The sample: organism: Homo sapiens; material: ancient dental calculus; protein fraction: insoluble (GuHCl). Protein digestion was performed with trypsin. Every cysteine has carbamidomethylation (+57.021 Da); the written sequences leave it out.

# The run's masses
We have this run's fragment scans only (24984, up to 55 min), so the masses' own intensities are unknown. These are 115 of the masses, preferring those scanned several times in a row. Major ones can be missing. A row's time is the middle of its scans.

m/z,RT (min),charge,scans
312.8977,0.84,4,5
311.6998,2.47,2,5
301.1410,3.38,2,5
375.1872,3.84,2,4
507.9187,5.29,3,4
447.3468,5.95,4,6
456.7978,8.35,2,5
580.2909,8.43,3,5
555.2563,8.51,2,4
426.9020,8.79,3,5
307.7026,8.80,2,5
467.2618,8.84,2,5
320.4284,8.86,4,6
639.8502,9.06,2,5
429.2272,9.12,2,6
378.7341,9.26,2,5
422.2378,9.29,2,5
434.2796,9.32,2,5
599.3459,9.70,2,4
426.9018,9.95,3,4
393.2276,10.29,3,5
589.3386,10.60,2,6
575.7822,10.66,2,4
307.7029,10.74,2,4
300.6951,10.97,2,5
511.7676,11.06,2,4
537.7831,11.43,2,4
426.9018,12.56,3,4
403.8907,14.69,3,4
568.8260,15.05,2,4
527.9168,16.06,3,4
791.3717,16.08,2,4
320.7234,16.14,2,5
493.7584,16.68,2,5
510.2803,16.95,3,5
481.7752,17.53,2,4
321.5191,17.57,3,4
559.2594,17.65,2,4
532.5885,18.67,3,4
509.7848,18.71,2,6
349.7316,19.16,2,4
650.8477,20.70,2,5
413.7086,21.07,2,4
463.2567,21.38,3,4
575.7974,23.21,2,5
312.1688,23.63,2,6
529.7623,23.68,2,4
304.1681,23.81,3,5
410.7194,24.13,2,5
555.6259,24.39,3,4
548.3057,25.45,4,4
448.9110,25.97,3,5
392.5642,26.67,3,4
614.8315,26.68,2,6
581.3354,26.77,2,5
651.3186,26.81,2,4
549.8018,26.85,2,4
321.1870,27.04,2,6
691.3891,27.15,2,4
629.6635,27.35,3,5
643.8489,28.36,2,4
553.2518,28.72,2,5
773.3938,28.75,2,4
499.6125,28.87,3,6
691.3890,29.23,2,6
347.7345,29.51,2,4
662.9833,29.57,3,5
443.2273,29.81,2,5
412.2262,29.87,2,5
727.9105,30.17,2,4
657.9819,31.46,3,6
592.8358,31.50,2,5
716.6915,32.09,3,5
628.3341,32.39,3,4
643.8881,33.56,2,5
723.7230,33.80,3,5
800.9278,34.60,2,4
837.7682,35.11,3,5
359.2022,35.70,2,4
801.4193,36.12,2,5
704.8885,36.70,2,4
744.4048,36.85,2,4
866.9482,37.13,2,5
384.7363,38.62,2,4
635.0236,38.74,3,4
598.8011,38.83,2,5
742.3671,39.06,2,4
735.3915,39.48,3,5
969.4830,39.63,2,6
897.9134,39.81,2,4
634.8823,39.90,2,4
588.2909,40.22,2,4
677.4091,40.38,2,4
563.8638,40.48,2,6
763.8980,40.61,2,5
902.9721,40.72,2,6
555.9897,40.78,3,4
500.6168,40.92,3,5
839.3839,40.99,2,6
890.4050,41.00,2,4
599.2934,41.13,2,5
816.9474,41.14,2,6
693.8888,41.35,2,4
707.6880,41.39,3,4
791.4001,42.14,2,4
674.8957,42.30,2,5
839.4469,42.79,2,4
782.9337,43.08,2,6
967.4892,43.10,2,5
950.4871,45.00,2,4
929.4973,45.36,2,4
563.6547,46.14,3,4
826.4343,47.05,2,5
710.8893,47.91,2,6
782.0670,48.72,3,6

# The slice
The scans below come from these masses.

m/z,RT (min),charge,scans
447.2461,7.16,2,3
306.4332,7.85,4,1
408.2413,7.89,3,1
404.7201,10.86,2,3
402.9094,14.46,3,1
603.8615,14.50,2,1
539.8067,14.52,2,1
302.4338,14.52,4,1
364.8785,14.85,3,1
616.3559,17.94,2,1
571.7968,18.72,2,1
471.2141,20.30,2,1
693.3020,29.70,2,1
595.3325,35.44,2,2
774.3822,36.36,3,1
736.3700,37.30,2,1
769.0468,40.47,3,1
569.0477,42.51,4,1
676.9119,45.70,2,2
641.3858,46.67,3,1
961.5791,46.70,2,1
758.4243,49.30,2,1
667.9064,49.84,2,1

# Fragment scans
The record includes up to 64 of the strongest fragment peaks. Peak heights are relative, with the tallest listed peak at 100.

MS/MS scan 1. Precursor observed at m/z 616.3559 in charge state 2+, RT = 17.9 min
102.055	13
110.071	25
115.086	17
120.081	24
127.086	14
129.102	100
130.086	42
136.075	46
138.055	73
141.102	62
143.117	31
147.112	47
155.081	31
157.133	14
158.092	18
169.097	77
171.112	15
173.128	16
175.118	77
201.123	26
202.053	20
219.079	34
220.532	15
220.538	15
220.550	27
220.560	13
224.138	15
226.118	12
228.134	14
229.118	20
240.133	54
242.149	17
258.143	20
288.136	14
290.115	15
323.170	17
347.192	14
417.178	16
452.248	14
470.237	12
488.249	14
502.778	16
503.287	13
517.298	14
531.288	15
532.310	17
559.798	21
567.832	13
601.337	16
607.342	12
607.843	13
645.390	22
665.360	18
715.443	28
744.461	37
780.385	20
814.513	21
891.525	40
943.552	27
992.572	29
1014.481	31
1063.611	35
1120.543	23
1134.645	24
Best candidate: PAATFVKAVAEK
P(correct): 99%
Fragment annotation:
147.112 → y(1)
347.192 → y(3)
517.298 → y(5)
645.390 → y(6)
744.461 → y(7)
891.525 → y(8)
992.572 → y(9)
1063.611 → y(10)
532.310 → y(10)++
1134.645 → y(11)
567.832 → y(11)++
169.097 → b(2)
240.133 → b(3)
488.249 → b(5)
129.102 → y(1)-H2O
130.086 → y(1)-NH3
258.143 → y(2)-H2O
323.170 → b(4)-H2O
470.237 → b(5)-H2O
141.102 → a(2)
607.843 → prec-NH3++
242.149 → int. AVA
102.055 → imm E
120.081 → imm F

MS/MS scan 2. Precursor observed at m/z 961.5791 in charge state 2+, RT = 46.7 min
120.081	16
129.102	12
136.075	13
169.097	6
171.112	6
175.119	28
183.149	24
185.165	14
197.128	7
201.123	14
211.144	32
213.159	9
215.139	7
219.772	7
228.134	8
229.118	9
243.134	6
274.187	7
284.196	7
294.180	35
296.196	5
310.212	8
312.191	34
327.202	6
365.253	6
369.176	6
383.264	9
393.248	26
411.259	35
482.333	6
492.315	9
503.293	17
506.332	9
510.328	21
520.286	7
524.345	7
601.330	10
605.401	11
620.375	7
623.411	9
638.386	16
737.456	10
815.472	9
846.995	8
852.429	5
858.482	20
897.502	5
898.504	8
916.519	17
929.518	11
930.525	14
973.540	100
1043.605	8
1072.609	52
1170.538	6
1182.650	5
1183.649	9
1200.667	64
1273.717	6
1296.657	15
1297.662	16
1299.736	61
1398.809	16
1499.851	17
Best candidate: LVPLTVVQVGTNVVTQVR
P(correct): 99%
Fragment annotation:
175.119 → y(1)
274.187 → y(2)
503.293 → y(4)
815.472 → y(7)
916.519 → y(8)
973.540 → y(9)
1072.609 → y(10)
1200.667 → y(11)
1299.736 → y(12)
1398.809 → y(13)
1499.851 → y(14)
213.159 → b(2)
310.212 → b(3)
524.345 → b(5)
623.411 → b(6)
898.504 → y(8)-H2O
1182.650 → y(11)-H2O
1183.649 → y(11)-NH3
506.332 → b(5)-H2O
605.401 → b(6)-H2O
185.165 → a(2)
183.149 → int. PL-CO
197.128 → int. VP
201.123 → int. TV
211.144 → int. PL
215.139 → int. LT
228.134 → int. VQ
294.180 → int. PLT-H2O
312.191 → int. PLT
327.202 → int. VVQ
411.259 → int. VPLT
510.328 → int. PLTVV
638.386 → int. PLTVVQ

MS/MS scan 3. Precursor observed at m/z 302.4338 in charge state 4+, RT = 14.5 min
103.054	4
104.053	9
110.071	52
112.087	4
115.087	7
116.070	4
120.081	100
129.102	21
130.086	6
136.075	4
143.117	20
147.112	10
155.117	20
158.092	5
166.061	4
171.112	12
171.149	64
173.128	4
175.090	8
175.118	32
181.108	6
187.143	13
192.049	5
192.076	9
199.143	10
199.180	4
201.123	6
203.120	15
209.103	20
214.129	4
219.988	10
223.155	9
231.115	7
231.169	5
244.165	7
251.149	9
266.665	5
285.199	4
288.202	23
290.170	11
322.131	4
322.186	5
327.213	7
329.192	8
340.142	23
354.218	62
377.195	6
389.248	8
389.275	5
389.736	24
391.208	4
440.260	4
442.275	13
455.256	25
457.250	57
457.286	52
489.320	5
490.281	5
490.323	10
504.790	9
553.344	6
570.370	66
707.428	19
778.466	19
Best candidate: VVVMAHLGRPK
P(correct): 99%
Fragment annotation:
147.112 → y(1)
244.165 → y(2)
457.286 → y(4)
570.370 → y(5)
707.428 → y(6)
354.218 → y(6)++
778.466 → y(7)
389.736 → y(7)++
455.256 → y(8)++
504.790 → y(9)++
199.143 → b(2)
129.102 → y(1)-H2O
130.086 → y(1)-NH3
440.260 → y(4)-NH3
553.344 → y(5)-NH3
171.149 → a(2)
143.117 → int. LG-CO
171.112 → int. LG
181.108 → int. AH-CO
203.120 → int. VM-CO
209.103 → int. AH
214.129 → int. GR
223.155 → int. HL-CO
231.115 → int. VM
251.149 → int. HL
322.186 → int. AHL
327.213 → int. LGR
340.142 → int. MAH
104.053 → imm M
110.071 → imm H
112.087 → imm R-NH3

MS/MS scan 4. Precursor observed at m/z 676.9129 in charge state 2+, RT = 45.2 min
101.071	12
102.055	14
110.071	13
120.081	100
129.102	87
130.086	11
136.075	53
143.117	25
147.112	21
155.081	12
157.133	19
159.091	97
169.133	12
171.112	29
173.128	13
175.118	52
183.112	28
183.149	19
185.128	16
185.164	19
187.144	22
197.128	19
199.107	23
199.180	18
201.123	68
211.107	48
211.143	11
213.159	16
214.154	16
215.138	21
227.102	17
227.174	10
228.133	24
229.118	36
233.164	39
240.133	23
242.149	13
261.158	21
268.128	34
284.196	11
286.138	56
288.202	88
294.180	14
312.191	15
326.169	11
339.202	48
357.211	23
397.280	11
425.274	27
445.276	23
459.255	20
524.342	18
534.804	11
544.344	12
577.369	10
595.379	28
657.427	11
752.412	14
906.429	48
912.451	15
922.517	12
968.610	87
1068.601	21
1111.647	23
Best candidate: Q[Deamidated]VGVPTILVALNK
P(correct): 99%
Fragment annotation:
147.112 → y(1)
261.158 → y(2)
445.276 → y(4)
544.344 → y(5)
657.427 → y(6)
968.610 → y(9)
229.118 → b(2)
286.138 → b(3)
129.102 → y(1)-H2O
130.086 → y(1)-NH3
357.211 → y(3)-NH3
211.107 → b(2)-H2O
268.128 → b(3)-H2O
102.055 → a(1)
201.123 → a(2)
284.196 → int. LVA
294.180 → int. PTI-H2O
312.191 → int. PTI
397.280 → int. ILVA
425.274 → int. PTIL
524.342 → int. PTILV
595.379 → int. PTILVA

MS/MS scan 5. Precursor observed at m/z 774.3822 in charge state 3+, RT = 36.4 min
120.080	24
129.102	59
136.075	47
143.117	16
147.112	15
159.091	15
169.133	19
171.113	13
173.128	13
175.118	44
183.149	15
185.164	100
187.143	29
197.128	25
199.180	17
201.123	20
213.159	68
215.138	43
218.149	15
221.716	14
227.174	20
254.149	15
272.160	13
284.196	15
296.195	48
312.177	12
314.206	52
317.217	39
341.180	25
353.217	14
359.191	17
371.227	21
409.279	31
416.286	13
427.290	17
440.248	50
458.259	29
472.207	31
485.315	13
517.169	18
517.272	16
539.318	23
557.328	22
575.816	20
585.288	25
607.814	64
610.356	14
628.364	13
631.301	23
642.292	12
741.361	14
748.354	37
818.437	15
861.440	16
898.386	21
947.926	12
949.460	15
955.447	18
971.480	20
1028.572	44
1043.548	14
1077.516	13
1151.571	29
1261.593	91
Best candidate: VITLVN[Deamidated]GM[Oxidation]GGTPSSELYICHR
P(correct): 90%
Fragment annotation:
175.118 → y(1)
312.177 → y(2)
472.207 → y(3)
585.288 → y(4)
748.354 → y(5)
861.440 → y(6)
1077.516 → y(8)
1261.593 → y(10)
631.301 → y(10)++
898.386 → y(16)++
947.926 → y(17)++
213.159 → b(2)
314.206 → b(3)
427.290 → b(4)
296.195 → b(3)-H2O
409.279 → b(4)-H2O
185.164 → a(2)
187.143 → int. IT-CO
197.128 → int. IT-H2O
215.138 → int. IT
136.075 → imm Y

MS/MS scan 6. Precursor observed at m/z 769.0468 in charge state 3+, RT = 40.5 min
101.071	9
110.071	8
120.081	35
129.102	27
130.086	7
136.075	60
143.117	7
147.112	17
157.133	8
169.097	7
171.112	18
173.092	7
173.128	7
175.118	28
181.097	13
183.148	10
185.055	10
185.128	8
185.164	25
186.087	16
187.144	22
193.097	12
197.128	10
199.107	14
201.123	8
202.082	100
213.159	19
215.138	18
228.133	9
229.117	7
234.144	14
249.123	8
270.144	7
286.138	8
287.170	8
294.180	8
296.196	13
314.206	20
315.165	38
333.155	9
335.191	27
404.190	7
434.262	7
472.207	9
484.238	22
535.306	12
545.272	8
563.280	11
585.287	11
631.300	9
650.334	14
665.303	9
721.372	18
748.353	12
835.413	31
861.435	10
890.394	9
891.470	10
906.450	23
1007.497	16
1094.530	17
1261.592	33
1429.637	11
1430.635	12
Against scan 5, the neutral mass is about 16.01 Da lighter. The peaks in common include that scan's b(3), y(1), y(3), y(4), y(5), y(6), y(10) and y(10)++. Shifted by that mass, divided by the ion's charge: that scan's y(16)++ to 890.394.
Best candidate: VITLVN[Deamidated]GMGGTPSSELYICHR
P(correct): 90%
Fragment annotation:
175.118 → y(1)
472.207 → y(3)
585.287 → y(4)
748.353 → y(5)
861.435 → y(6)
1261.592 → y(10)
631.300 → y(10)++
890.394 → y(16)++
213.159 → b(2)
314.206 → b(3)
1094.530 → y(20)-H2O++
296.196 → b(3)-H2O
185.164 → a(2)
286.138 → int. TPS
110.071 → imm H
136.075 → imm Y

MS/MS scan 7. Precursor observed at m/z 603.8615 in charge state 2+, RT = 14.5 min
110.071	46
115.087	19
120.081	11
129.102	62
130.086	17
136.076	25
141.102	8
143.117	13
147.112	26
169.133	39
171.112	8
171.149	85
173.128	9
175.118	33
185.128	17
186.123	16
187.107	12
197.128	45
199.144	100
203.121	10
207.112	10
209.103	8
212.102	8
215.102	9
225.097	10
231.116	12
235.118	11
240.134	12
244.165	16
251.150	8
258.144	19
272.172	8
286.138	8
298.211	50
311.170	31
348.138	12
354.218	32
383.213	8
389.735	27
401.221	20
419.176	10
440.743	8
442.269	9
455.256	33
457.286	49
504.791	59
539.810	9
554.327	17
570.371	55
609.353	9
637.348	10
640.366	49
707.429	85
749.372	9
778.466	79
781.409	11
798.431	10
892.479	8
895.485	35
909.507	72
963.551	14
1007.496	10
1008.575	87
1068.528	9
Same neutral mass as scan 3, at another charge and at about the same time. Shared peaks include that scan's y(4), y(5), y(6), y(6)++, y(7), y(7)++, y(8)++ and y(9)++.
Best candidate: VVVMAHLGRPK
P(correct): 99%
Fragment annotation:
147.112 → y(1)
244.165 → y(2)
457.286 → y(4)
570.371 → y(5)
707.429 → y(6)
354.218 → y(6)++
778.466 → y(7)
389.735 → y(7)++
909.507 → y(8)
455.256 → y(8)++
1008.575 → y(9)
504.791 → y(9)++
554.327 → y(10)++
199.144 → b(2)
298.211 → b(3)
637.348 → b(6)
963.551 → b(9)
129.102 → y(1)-H2O
130.086 → y(1)-NH3
892.479 → y(8)-NH3
171.149 → a(2)
609.353 → a(6)
143.117 → int. LG-CO
171.112 → int. LG
203.121 → int. VM-CO
209.103 → int. AH
231.116 → int. VM
251.150 → int. HL
401.221 → int. VVMA
110.071 → imm H

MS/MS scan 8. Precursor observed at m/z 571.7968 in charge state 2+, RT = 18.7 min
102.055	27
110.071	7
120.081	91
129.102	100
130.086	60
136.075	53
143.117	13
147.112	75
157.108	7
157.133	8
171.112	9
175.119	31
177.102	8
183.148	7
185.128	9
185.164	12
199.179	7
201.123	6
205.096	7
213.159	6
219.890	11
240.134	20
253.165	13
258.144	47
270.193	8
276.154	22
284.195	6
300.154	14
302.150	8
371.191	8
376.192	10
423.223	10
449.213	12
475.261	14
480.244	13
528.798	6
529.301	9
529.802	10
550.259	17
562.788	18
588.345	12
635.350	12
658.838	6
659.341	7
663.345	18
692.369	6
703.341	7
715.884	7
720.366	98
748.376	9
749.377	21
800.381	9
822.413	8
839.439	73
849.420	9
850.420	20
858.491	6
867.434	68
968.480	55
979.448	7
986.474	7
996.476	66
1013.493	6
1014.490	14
Best candidate: RYETLGFEK
P(correct): 99%
Fragment annotation:
147.112 → y(1)
276.154 → y(2)
423.223 → y(3)
480.244 → y(4)
986.474 → y(8)
449.213 → b(3)
550.259 → b(4)
663.345 → b(5)
720.366 → b(6)
867.434 → b(7)
996.476 → b(8)
129.102 → y(1)-H2O
130.086 → y(1)-NH3
258.144 → y(2)-H2O
703.341 → b(6)-NH3
849.420 → b(7)-H2O
979.448 → b(8)-NH3
635.350 → a(5)
692.369 → a(6)
839.439 → a(7)
968.480 → a(8)
562.788 → prec-H2O++
143.117 → int. LG-CO
171.112 → int. LG
177.102 → int. GF-CO
205.096 → int. GF
102.055 → imm E
120.081 → imm F
136.075 → imm Y

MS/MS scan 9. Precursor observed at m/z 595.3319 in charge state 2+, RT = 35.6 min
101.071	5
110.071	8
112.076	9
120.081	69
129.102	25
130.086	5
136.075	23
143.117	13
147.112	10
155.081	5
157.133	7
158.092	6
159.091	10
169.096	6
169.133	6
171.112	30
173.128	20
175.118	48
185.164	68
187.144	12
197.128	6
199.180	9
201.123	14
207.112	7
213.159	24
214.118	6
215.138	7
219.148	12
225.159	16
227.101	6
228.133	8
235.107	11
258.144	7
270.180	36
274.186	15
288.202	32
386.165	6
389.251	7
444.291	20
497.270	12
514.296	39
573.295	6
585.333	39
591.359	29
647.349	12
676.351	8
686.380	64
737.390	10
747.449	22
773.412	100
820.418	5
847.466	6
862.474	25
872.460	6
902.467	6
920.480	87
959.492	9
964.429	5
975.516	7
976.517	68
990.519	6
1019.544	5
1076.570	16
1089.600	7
Best candidate: LGVFSTAPEIR
P(correct): 99%
Fragment annotation:
175.118 → y(1)
288.202 → y(2)
514.296 → y(4)
585.333 → y(5)
686.380 → y(6)
920.480 → y(8)
1019.544 → y(9)
1076.570 → y(10)
171.112 → b(2)
270.180 → b(3)
773.412 → b(8)
158.092 → y(1)-NH3
497.270 → y(4)-NH3
143.117 → a(2)
169.096 → int. AP
207.112 → int. FS-CO
227.101 → int. PE
235.107 → int. FS
120.081 → imm F

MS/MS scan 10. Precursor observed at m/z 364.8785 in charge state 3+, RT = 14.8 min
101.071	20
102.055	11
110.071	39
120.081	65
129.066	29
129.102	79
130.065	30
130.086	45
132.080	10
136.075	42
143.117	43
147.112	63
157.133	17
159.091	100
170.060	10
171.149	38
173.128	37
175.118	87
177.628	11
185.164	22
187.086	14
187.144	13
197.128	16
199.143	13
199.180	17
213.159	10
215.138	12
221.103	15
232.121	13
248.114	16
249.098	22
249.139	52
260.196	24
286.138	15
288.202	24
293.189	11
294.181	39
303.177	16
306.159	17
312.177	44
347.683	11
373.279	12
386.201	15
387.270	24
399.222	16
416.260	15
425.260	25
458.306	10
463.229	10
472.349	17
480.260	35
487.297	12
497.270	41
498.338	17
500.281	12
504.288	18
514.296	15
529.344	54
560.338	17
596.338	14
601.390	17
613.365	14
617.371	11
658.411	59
Best candidate: K[Methyl]KGADVWFK
P(correct): 85%
Fragment annotation:
147.112 → y(1)
294.181 → y(2)
480.260 → y(3)
347.683 → y(5)++
514.296 → b(5)
613.365 → b(6)
129.102 → y(1)-H2O
130.086 → y(1)-NH3
463.229 → y(3)-NH3
232.121 → y(3)-NH3++
497.270 → b(5)-NH3
249.139 → b(5)-NH3++
596.338 → b(6)-NH3
286.138 → int. ADV
120.081 → imm F
159.091 → imm W

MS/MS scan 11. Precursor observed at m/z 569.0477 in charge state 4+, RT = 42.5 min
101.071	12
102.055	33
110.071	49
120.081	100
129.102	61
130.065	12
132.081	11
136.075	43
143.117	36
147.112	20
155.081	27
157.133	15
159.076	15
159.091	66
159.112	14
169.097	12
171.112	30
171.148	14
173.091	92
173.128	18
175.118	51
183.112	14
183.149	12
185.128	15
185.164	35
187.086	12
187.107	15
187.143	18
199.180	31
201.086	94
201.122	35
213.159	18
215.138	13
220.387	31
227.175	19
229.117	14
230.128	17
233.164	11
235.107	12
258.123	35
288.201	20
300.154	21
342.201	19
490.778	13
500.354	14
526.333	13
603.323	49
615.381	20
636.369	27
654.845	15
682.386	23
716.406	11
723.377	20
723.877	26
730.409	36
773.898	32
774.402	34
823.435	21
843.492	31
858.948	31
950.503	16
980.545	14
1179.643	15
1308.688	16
Best candidate: AEVAWAVTHEGAAHLDDVLLR
P(correct): 99%
Fragment annotation:
175.118 → y(1)
288.201 → y(2)
500.354 → y(4)
615.381 → y(5)
730.409 → y(6)
843.492 → y(7)
980.545 → y(8)
490.778 → y(8)++
1179.643 → y(11)
1308.688 → y(12)
654.845 → y(12)++
723.377 → y(13)++
773.898 → y(14)++
823.435 → y(15)++
858.948 → y(16)++
201.086 → b(2)
300.154 → b(3)
173.091 → a(2)
102.055 → imm E
110.071 → imm H
159.091 → imm W
723.877 → y(13)++ isotope
774.402 → y(14)++ isotope

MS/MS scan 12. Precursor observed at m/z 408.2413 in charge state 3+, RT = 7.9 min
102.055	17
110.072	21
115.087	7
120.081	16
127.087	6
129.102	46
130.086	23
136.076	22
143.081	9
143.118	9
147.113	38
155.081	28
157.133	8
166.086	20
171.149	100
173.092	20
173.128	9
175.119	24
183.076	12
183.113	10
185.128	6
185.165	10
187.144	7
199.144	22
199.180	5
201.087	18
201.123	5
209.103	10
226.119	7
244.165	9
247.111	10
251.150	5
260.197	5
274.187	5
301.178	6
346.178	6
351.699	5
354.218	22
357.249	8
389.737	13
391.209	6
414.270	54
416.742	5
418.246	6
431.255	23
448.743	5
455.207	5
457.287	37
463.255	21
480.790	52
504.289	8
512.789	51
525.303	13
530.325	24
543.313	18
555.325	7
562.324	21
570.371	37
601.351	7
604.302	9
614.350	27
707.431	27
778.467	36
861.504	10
Compared with scan 7, the neutral mass is about 15.99 Da heavier. Recurring here: scan 7's y(1), y(2), y(4), y(5), y(6), y(6)++, y(7) and y(7)++. Shifted by that mass, divided by the ion's charge: scan 7's y(8)++ to 463.255, y(9)++ to 512.789, y(10)++ to 562.324.
Best candidate: VVVM[Oxidation]AHLGRPK
P(correct): 99%
Fragment annotation:
147.113 → y(1)
244.165 → y(2)
457.287 → y(4)
570.371 → y(5)
707.431 → y(6)
354.218 → y(6)++
778.467 → y(7)
389.737 → y(7)++
463.255 → y(8)++
512.789 → y(9)++
562.324 → y(10)++
199.144 → b(2)
129.102 → y(1)-H2O
130.086 → y(1)-NH3
861.504 → y(8)-CH4SO
431.255 → y(8)-CH4SO++
480.790 → y(9)-CH4SO++
530.325 → y(10)-CH4SO++
171.149 → a(2)
209.103 → int. AH
247.111 → int. VM[Oxidation]
251.150 → int. HL
346.178 → int. VVM[Oxidation]
455.207 → int. VM[Oxidation]AH
110.072 → imm H

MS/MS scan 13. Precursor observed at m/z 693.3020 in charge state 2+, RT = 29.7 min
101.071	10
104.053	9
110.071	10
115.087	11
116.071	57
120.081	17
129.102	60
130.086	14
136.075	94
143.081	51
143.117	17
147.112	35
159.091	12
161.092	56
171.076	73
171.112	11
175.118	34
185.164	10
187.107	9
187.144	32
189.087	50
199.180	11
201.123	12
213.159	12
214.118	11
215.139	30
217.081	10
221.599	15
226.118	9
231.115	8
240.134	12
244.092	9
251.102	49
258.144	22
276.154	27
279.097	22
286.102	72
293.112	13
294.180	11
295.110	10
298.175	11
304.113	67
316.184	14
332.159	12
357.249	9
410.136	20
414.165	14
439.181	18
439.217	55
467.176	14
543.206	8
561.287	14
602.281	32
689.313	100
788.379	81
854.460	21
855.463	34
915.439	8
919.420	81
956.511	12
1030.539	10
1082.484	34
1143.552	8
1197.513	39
Best candidate: STDYMVSYYEK
P(correct): 99%
Fragment annotation:
147.112 → y(1)
276.154 → y(2)
439.217 → y(3)
602.281 → y(4)
689.313 → y(5)
788.379 → y(6)
919.420 → y(7)
1082.484 → y(8)
1197.513 → y(9)
189.087 → b(2)
304.113 → b(3)
467.176 → b(4)
129.102 → y(1)-H2O
130.086 → y(1)-NH3
258.144 → y(2)-H2O
171.076 → b(2)-H2O
286.102 → b(3)-H2O
161.092 → a(2)
439.181 → a(4)
187.107 → int. VS
217.081 → int. TD
231.115 → int. MV
251.102 → int. SY
279.097 → int. DY
293.112 → int. YE
295.110 → int. YM
410.136 → int. DYM
414.165 → int. SYY
543.206 → int. SYYE
104.053 → imm M
136.075 → imm Y

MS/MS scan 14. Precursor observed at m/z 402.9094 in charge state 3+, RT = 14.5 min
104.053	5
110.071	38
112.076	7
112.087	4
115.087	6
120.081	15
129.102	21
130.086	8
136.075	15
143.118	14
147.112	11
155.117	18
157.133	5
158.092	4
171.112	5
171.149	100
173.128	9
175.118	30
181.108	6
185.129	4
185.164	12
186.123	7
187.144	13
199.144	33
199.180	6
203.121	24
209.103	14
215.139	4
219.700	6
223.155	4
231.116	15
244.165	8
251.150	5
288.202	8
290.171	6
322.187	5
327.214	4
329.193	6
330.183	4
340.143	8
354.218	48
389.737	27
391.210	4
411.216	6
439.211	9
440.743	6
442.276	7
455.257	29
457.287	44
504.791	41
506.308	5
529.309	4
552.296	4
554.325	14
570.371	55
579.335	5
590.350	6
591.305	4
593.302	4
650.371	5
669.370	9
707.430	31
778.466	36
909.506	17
The same neutral mass as scan 3, at another charge and at about the same time. Recurring here: that scan's y(4), y(5), y(6), y(6)++, y(7), y(7)++, y(8)++ and y(9)++.
Best candidate: VVVMAHLGRPK
P(correct): 99%
Fragment annotation:
147.112 → y(1)
244.165 → y(2)
457.287 → y(4)
570.371 → y(5)
707.430 → y(6)
354.218 → y(6)++
778.466 → y(7)
389.737 → y(7)++
909.506 → y(8)
455.257 → y(8)++
504.791 → y(9)++
554.325 → y(10)++
199.144 → b(2)
129.102 → y(1)-H2O
130.086 → y(1)-NH3
171.149 → a(2)
143.118 → int. LG-CO
171.112 → int. LG
181.108 → int. AH-CO
203.121 → int. VM-CO
209.103 → int. AH
223.155 → int. HL-CO
231.116 → int. VM
251.150 → int. HL
322.187 → int. AHL
327.214 → int. LGR
330.183 → int. VVM
340.143 → int. MAH
439.211 → int. VMAH
104.053 → imm M
110.071 → imm H
112.087 → imm R-NH3

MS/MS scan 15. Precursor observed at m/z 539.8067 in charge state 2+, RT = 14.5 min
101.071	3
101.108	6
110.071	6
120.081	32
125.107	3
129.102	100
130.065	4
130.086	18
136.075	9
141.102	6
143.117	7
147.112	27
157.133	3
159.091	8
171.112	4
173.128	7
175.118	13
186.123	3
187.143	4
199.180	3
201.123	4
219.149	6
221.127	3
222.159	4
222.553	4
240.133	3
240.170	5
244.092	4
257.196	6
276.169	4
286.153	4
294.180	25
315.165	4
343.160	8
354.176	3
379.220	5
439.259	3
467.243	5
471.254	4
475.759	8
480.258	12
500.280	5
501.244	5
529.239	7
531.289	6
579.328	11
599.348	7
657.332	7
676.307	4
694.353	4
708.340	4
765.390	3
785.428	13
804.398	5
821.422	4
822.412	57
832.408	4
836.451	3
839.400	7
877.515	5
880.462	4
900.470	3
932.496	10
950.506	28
Relative to scan 10, this peptide measures about 14.01 Da lighter. Recurring here: that scan's y(1), y(2) and y(3). Moved by the same mass: scan 10's b(5) to 500.280, b(6) to 599.348.
Best candidate: KKGADVWFK
P(correct): 99%
Fragment annotation:
147.112 → y(1)
294.180 → y(2)
480.258 → y(3)
579.328 → y(4)
694.353 → y(5)
765.390 → y(6)
822.412 → y(7)
950.506 → y(8)
475.759 → y(8)++
257.196 → b(2)
500.280 → b(5)
599.348 → b(6)
785.428 → b(7)
932.496 → b(8)
129.102 → y(1)-H2O
130.086 → y(1)-NH3
276.169 → y(2)-H2O
804.398 → y(7)-H2O
467.243 → y(8)-NH3++
240.170 → b(2)-NH3
101.108 → a(1)
531.289 → prec-NH3++
186.123 → int. KG
244.092 → int. GAD
286.153 → int. VW
343.160 → int. GADV
120.081 → imm F
159.091 → imm W

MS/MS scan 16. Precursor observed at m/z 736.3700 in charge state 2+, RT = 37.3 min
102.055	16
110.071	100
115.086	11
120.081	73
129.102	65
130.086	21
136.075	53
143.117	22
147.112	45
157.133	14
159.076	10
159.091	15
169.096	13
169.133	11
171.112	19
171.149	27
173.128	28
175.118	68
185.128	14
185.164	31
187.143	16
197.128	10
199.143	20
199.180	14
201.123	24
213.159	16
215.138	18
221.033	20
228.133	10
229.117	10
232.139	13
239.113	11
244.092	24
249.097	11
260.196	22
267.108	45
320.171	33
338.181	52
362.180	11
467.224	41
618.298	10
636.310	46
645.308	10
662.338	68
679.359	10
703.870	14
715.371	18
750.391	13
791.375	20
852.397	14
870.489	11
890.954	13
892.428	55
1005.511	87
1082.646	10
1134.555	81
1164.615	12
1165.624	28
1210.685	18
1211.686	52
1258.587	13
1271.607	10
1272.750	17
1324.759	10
Best candidate: SIHELTEPFWGR
P(correct): 99%
Fragment annotation:
175.118 → y(1)
232.139 → y(2)
662.338 → y(5)
791.375 → y(6)
892.428 → y(7)
1005.511 → y(8)
1134.555 → y(9)
1271.607 → y(10)
636.310 → y(10)++
201.123 → b(2)
338.181 → b(3)
467.224 → b(4)
645.308 → y(5)-NH3
320.171 → b(3)-H2O
173.128 → a(2)
187.143 → int. LT-CO
197.128 → int. LT-H2O
215.138 → int. LT
239.113 → int. HE-CO
249.097 → int. HE-H2O
267.108 → int. HE
102.055 → imm E
110.071 → imm H
120.081 → imm F
159.091 → imm W

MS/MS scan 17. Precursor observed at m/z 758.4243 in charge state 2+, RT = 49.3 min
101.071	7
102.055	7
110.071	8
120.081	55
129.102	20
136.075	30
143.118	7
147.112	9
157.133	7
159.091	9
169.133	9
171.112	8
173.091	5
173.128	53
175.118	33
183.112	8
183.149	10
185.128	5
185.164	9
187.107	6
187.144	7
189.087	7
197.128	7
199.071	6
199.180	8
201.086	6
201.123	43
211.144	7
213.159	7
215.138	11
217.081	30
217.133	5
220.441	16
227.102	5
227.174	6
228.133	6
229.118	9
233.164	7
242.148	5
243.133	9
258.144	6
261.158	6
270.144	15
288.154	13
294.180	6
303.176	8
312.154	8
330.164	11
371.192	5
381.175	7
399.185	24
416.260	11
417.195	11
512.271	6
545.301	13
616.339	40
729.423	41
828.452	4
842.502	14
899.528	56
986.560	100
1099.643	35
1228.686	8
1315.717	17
Best candidate: SLSELSGLLAELQR
P(correct): 99%
Fragment annotation:
175.118 → y(1)
303.176 → y(2)
416.260 → y(3)
545.301 → y(4)
616.339 → y(5)
729.423 → y(6)
842.502 → y(7)
899.528 → y(8)
986.560 → y(9)
1099.643 → y(10)
1228.686 → y(11)
1315.717 → y(12)
201.123 → b(2)
288.154 → b(3)
417.195 → b(4)
183.112 → b(2)-H2O
270.144 → b(3)-H2O
399.185 → b(4)-H2O
512.271 → b(5)-H2O
173.128 → a(2)
143.118 → int. GL-CO
157.133 → int. LA-CO
171.112 → int. GL
173.091 → int. AE-CO
185.128 → int. LA
189.087 → int. SE-CO
199.071 → int. SE-H2O
199.180 → int. LL-CO
201.086 → int. AE
215.138 → int. EL-CO
217.081 → int. SE
227.174 → int. LL
242.148 → int. LQ
243.133 → int. EL
258.144 → int. LSG
312.154 → int. LSE-H2O
330.164 → int. LSE
371.192 → int. ELQ
101.071 → imm Q
102.055 → imm E

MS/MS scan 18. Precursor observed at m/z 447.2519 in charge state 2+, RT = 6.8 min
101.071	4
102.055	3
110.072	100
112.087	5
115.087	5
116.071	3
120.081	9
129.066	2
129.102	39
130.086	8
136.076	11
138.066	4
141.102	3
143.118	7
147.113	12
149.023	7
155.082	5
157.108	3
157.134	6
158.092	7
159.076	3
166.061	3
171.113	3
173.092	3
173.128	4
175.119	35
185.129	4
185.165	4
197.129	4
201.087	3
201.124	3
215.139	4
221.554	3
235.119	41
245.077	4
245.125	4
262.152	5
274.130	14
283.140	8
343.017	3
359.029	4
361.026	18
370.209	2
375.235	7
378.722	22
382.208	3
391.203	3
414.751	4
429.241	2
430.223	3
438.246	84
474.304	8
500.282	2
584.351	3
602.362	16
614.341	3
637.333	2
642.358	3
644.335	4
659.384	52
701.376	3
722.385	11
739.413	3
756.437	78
Best candidate: HPGQVLSR
P(correct): 99%
Fragment annotation:
175.119 → y(1)
262.152 → y(2)
375.235 → y(3)
474.304 → y(4)
602.362 → y(5)
659.384 → y(6)
756.437 → y(7)
378.722 → y(7)++
235.119 → b(2)
157.108 → y(1)-H2O
158.092 → y(1)-NH3
245.125 → y(2)-NH3
584.351 → y(5)-H2O
642.358 → y(6)-NH3
739.413 → y(7)-NH3
370.209 → y(7)-NH3++
274.130 → b(3)-H2O
614.341 → b(6)-H2O
701.376 → b(7)-H2O
438.246 → prec-H2O++
155.082 → int. PG
173.128 → int. LS-CO
201.124 → int. LS
283.140 → int. PGQ
382.208 → int. PGQV
101.071 → imm Q
110.072 → imm H
112.087 → imm R-NH3

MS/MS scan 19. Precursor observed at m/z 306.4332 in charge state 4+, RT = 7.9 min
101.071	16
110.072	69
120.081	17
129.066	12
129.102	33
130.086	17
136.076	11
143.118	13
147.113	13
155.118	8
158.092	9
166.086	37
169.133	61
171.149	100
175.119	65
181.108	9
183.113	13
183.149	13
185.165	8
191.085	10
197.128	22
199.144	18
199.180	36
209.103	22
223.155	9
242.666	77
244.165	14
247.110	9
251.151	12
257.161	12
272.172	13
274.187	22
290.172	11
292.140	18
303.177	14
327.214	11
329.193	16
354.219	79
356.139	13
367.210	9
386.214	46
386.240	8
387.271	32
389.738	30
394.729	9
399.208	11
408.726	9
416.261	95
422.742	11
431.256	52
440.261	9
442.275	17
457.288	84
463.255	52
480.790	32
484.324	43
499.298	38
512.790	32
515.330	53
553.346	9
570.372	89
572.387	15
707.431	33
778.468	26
Same neutral mass as scan 12, in a different charge state and at about the same time. Shared peaks include that scan's y(4), y(5), y(6), y(6)++, y(7), y(7)++, y(8)++ and y(9)++.
Best candidate: VVVM[Oxidation]AHLGRPK
P(correct): 99%
Fragment annotation:
147.113 → y(1)
244.165 → y(2)
457.288 → y(4)
570.372 → y(5)
707.431 → y(6)
354.219 → y(6)++
778.468 → y(7)
389.738 → y(7)++
463.255 → y(8)++
512.790 → y(9)++
199.144 → b(2)
129.102 → y(1)-H2O
130.086 → y(1)-NH3
440.261 → y(4)-NH3
553.346 → y(5)-NH3
431.256 → y(8)-CH4SO++
480.790 → y(9)-CH4SO++
171.149 → a(2)
327.214 → int. LGR
356.139 → int. M[Oxidation]AH
110.072 → imm H

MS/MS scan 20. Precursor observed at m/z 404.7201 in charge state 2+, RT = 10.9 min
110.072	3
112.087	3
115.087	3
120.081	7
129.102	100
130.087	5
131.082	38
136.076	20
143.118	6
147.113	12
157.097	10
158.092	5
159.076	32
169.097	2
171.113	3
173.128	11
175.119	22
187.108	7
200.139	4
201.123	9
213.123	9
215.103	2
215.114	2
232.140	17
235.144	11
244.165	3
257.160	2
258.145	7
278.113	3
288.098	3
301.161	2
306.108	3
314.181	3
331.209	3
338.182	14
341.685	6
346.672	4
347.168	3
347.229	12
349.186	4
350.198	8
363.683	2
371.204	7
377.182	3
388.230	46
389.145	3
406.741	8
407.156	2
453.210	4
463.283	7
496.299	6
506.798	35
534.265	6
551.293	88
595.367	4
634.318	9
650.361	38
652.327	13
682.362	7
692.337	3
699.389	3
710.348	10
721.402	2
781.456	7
Best candidate: SAVYGGVR
P(correct): 95%
Fragment annotation:
175.119 → y(1)
331.209 → y(3)
388.230 → y(4)
551.293 → y(5)
650.361 → y(6)
721.402 → y(7)
159.076 → b(2)
258.145 → b(3)
634.318 → b(7)
158.092 → y(1)-NH3
257.160 → y(2)-NH3
314.181 → y(3)-NH3
371.204 → y(4)-NH3
534.265 → y(5)-NH3
131.082 → a(2)
129.102 → int. GV-CO
143.118 → int. AV-CO
157.097 → int. GV
171.113 → int. AV
278.113 → int. YGG
377.182 → int. VYGG
112.087 → imm R-NH3
136.076 → imm Y

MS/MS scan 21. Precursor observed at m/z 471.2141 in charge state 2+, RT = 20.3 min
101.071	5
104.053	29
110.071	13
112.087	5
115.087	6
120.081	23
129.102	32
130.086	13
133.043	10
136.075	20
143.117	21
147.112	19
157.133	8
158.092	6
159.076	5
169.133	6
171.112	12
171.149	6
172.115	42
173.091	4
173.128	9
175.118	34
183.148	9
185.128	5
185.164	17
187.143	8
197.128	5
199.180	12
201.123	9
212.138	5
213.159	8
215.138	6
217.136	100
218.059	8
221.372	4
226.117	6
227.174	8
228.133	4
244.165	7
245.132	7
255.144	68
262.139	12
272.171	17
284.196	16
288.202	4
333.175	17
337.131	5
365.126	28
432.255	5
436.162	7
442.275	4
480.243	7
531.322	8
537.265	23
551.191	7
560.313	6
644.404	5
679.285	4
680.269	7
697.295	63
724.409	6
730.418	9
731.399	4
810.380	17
Best candidate: MICGFADK
P(correct): 99%
Fragment annotation:
147.112 → y(1)
262.139 → y(2)
333.175 → y(3)
480.243 → y(4)
537.265 → y(5)
697.295 → y(6)
810.380 → y(7)
245.132 → b(2)
129.102 → y(1)-H2O
130.086 → y(1)-NH3
679.285 → y(6)-H2O
680.269 → y(6)-NH3
217.136 → a(2)
365.126 → int. CGF
436.162 → int. CGFA
104.053 → imm M
120.081 → imm F
133.043 → imm C(cam)

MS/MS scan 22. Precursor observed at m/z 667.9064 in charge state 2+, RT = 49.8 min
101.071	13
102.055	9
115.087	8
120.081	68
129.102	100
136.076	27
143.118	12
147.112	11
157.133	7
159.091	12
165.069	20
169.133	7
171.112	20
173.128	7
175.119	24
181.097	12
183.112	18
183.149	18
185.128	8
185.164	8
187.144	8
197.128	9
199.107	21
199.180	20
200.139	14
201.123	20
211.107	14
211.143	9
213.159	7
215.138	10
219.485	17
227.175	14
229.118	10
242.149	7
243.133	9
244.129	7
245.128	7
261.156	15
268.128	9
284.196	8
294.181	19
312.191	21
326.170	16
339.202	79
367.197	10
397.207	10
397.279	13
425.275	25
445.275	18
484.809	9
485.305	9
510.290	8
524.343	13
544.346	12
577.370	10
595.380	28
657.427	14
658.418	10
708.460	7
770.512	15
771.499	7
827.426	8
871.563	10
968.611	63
Relative to scan 4, this peptide measures about 18.01 Da lighter. The peaks in common include scan 4's y(1), y(2), y(4), y(5), y(6) and y(9). Moved by the same mass: that scan's b(2) to 211.107, b(3) to 268.128.
Best candidate: [Gln->pyro-Glu]-QVGVPTILVALNK
P(correct): 99%
Fragment annotation:
147.112 → y(1)
261.156 → y(2)
445.275 → y(4)
544.346 → y(5)
657.427 → y(6)
770.512 → y(7)
871.563 → y(8)
968.611 → y(9)
484.809 → y(9)++
211.107 → b(2)
268.128 → b(3)
367.197 → b(4)
129.102 → y(1)-H2O
244.129 → y(2)-NH3
183.112 → a(2)
339.202 → a(4)
284.196 → int. LVA
294.181 → int. PTI-H2O
312.191 → int. PTI
397.279 → int. ILVA
425.275 → int. PTIL
524.343 → int. PTILV
595.380 → int. PTILVA
101.071 → imm Q

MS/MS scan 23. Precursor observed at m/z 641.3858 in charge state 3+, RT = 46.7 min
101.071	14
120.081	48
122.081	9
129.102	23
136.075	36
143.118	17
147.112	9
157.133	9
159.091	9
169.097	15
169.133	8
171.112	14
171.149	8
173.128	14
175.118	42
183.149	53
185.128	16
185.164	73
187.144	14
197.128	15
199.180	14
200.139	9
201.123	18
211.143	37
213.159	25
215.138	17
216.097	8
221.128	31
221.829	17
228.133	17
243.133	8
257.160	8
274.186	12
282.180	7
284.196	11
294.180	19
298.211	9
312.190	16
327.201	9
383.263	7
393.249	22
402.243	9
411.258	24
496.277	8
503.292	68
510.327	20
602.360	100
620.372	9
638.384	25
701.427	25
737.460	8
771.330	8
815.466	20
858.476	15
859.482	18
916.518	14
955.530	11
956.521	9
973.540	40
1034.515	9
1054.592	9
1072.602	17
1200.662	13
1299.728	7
Same neutral mass as scan 2, at another charge and at about the same time. The peaks in common include scan 2's y(2), y(4), y(7), y(8), y(9), y(10), y(11) and y(12).
Best candidate: LVPLTVVQVGTNVVTQVR
P(correct): 98%
Fragment annotation:
175.118 → y(1)
274.186 → y(2)
402.243 → y(3)
503.292 → y(4)
602.360 → y(5)
701.427 → y(6)
815.466 → y(7)
916.518 → y(8)
973.540 → y(9)
1072.602 → y(10)
1200.662 → y(11)
1299.728 → y(12)
213.159 → b(2)
257.160 → y(2)-NH3
955.530 → y(9)-H2O
956.521 → y(9)-NH3
1054.592 → y(10)-H2O
185.164 → a(2)
169.133 → int. VP-CO
173.128 → int. TV-CO
183.149 → int. PL-CO
187.144 → int. LT-CO
197.128 → int. VP
200.139 → int. VQ-CO
201.123 → int. TV
211.143 → int. PL
215.138 → int. LT
216.097 → int. TN
228.133 → int. VQ
294.180 → int. PLT-H2O
312.190 → int. PLT
327.201 → int. VVQ
411.258 → int. VPLT
510.327 → int. PLTVV
638.384 → int. PLTVVQ
101.071 → imm Q

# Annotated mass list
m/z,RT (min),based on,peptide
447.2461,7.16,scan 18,HPGQVLSR
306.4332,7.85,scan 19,VVVM[Oxidation]AHLGRPK
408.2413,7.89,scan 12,VVVM[Oxidation]AHLGRPK
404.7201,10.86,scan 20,SAVYGGVR
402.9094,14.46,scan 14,VVVMAHLGRPK
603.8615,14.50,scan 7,VVVMAHLGRPK
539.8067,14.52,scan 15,KKGADVWFK
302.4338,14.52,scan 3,VVVMAHLGRPK
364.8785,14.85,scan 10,K[Methyl]KGADVWFK
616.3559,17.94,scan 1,PAATFVKAVAEK
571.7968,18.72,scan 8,RYETLGFEK
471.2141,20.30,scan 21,MICGFADK
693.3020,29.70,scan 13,STDYMVSYYEK
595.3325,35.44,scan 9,LGVFSTAPEIR
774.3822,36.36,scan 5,VITLVN[Deamidated]GM[Oxidation]GGTPSSELYICHR
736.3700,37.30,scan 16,SIHELTEPFWGR
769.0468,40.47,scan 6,VITLVN[Deamidated]GMGGTPSSELYICHR
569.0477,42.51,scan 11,AEVAWAVTHEGAAHLDDVLLR
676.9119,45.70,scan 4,Q[Deamidated]VGVPTILVALNK
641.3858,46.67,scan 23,LVPLTVVQVGTNVVTQVR
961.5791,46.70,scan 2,LVPLTVVQVGTNVVTQVR
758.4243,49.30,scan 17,SLSELSGLLAELQR
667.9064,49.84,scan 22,[Gln->pyro-Glu]-QVGVPTILVALNK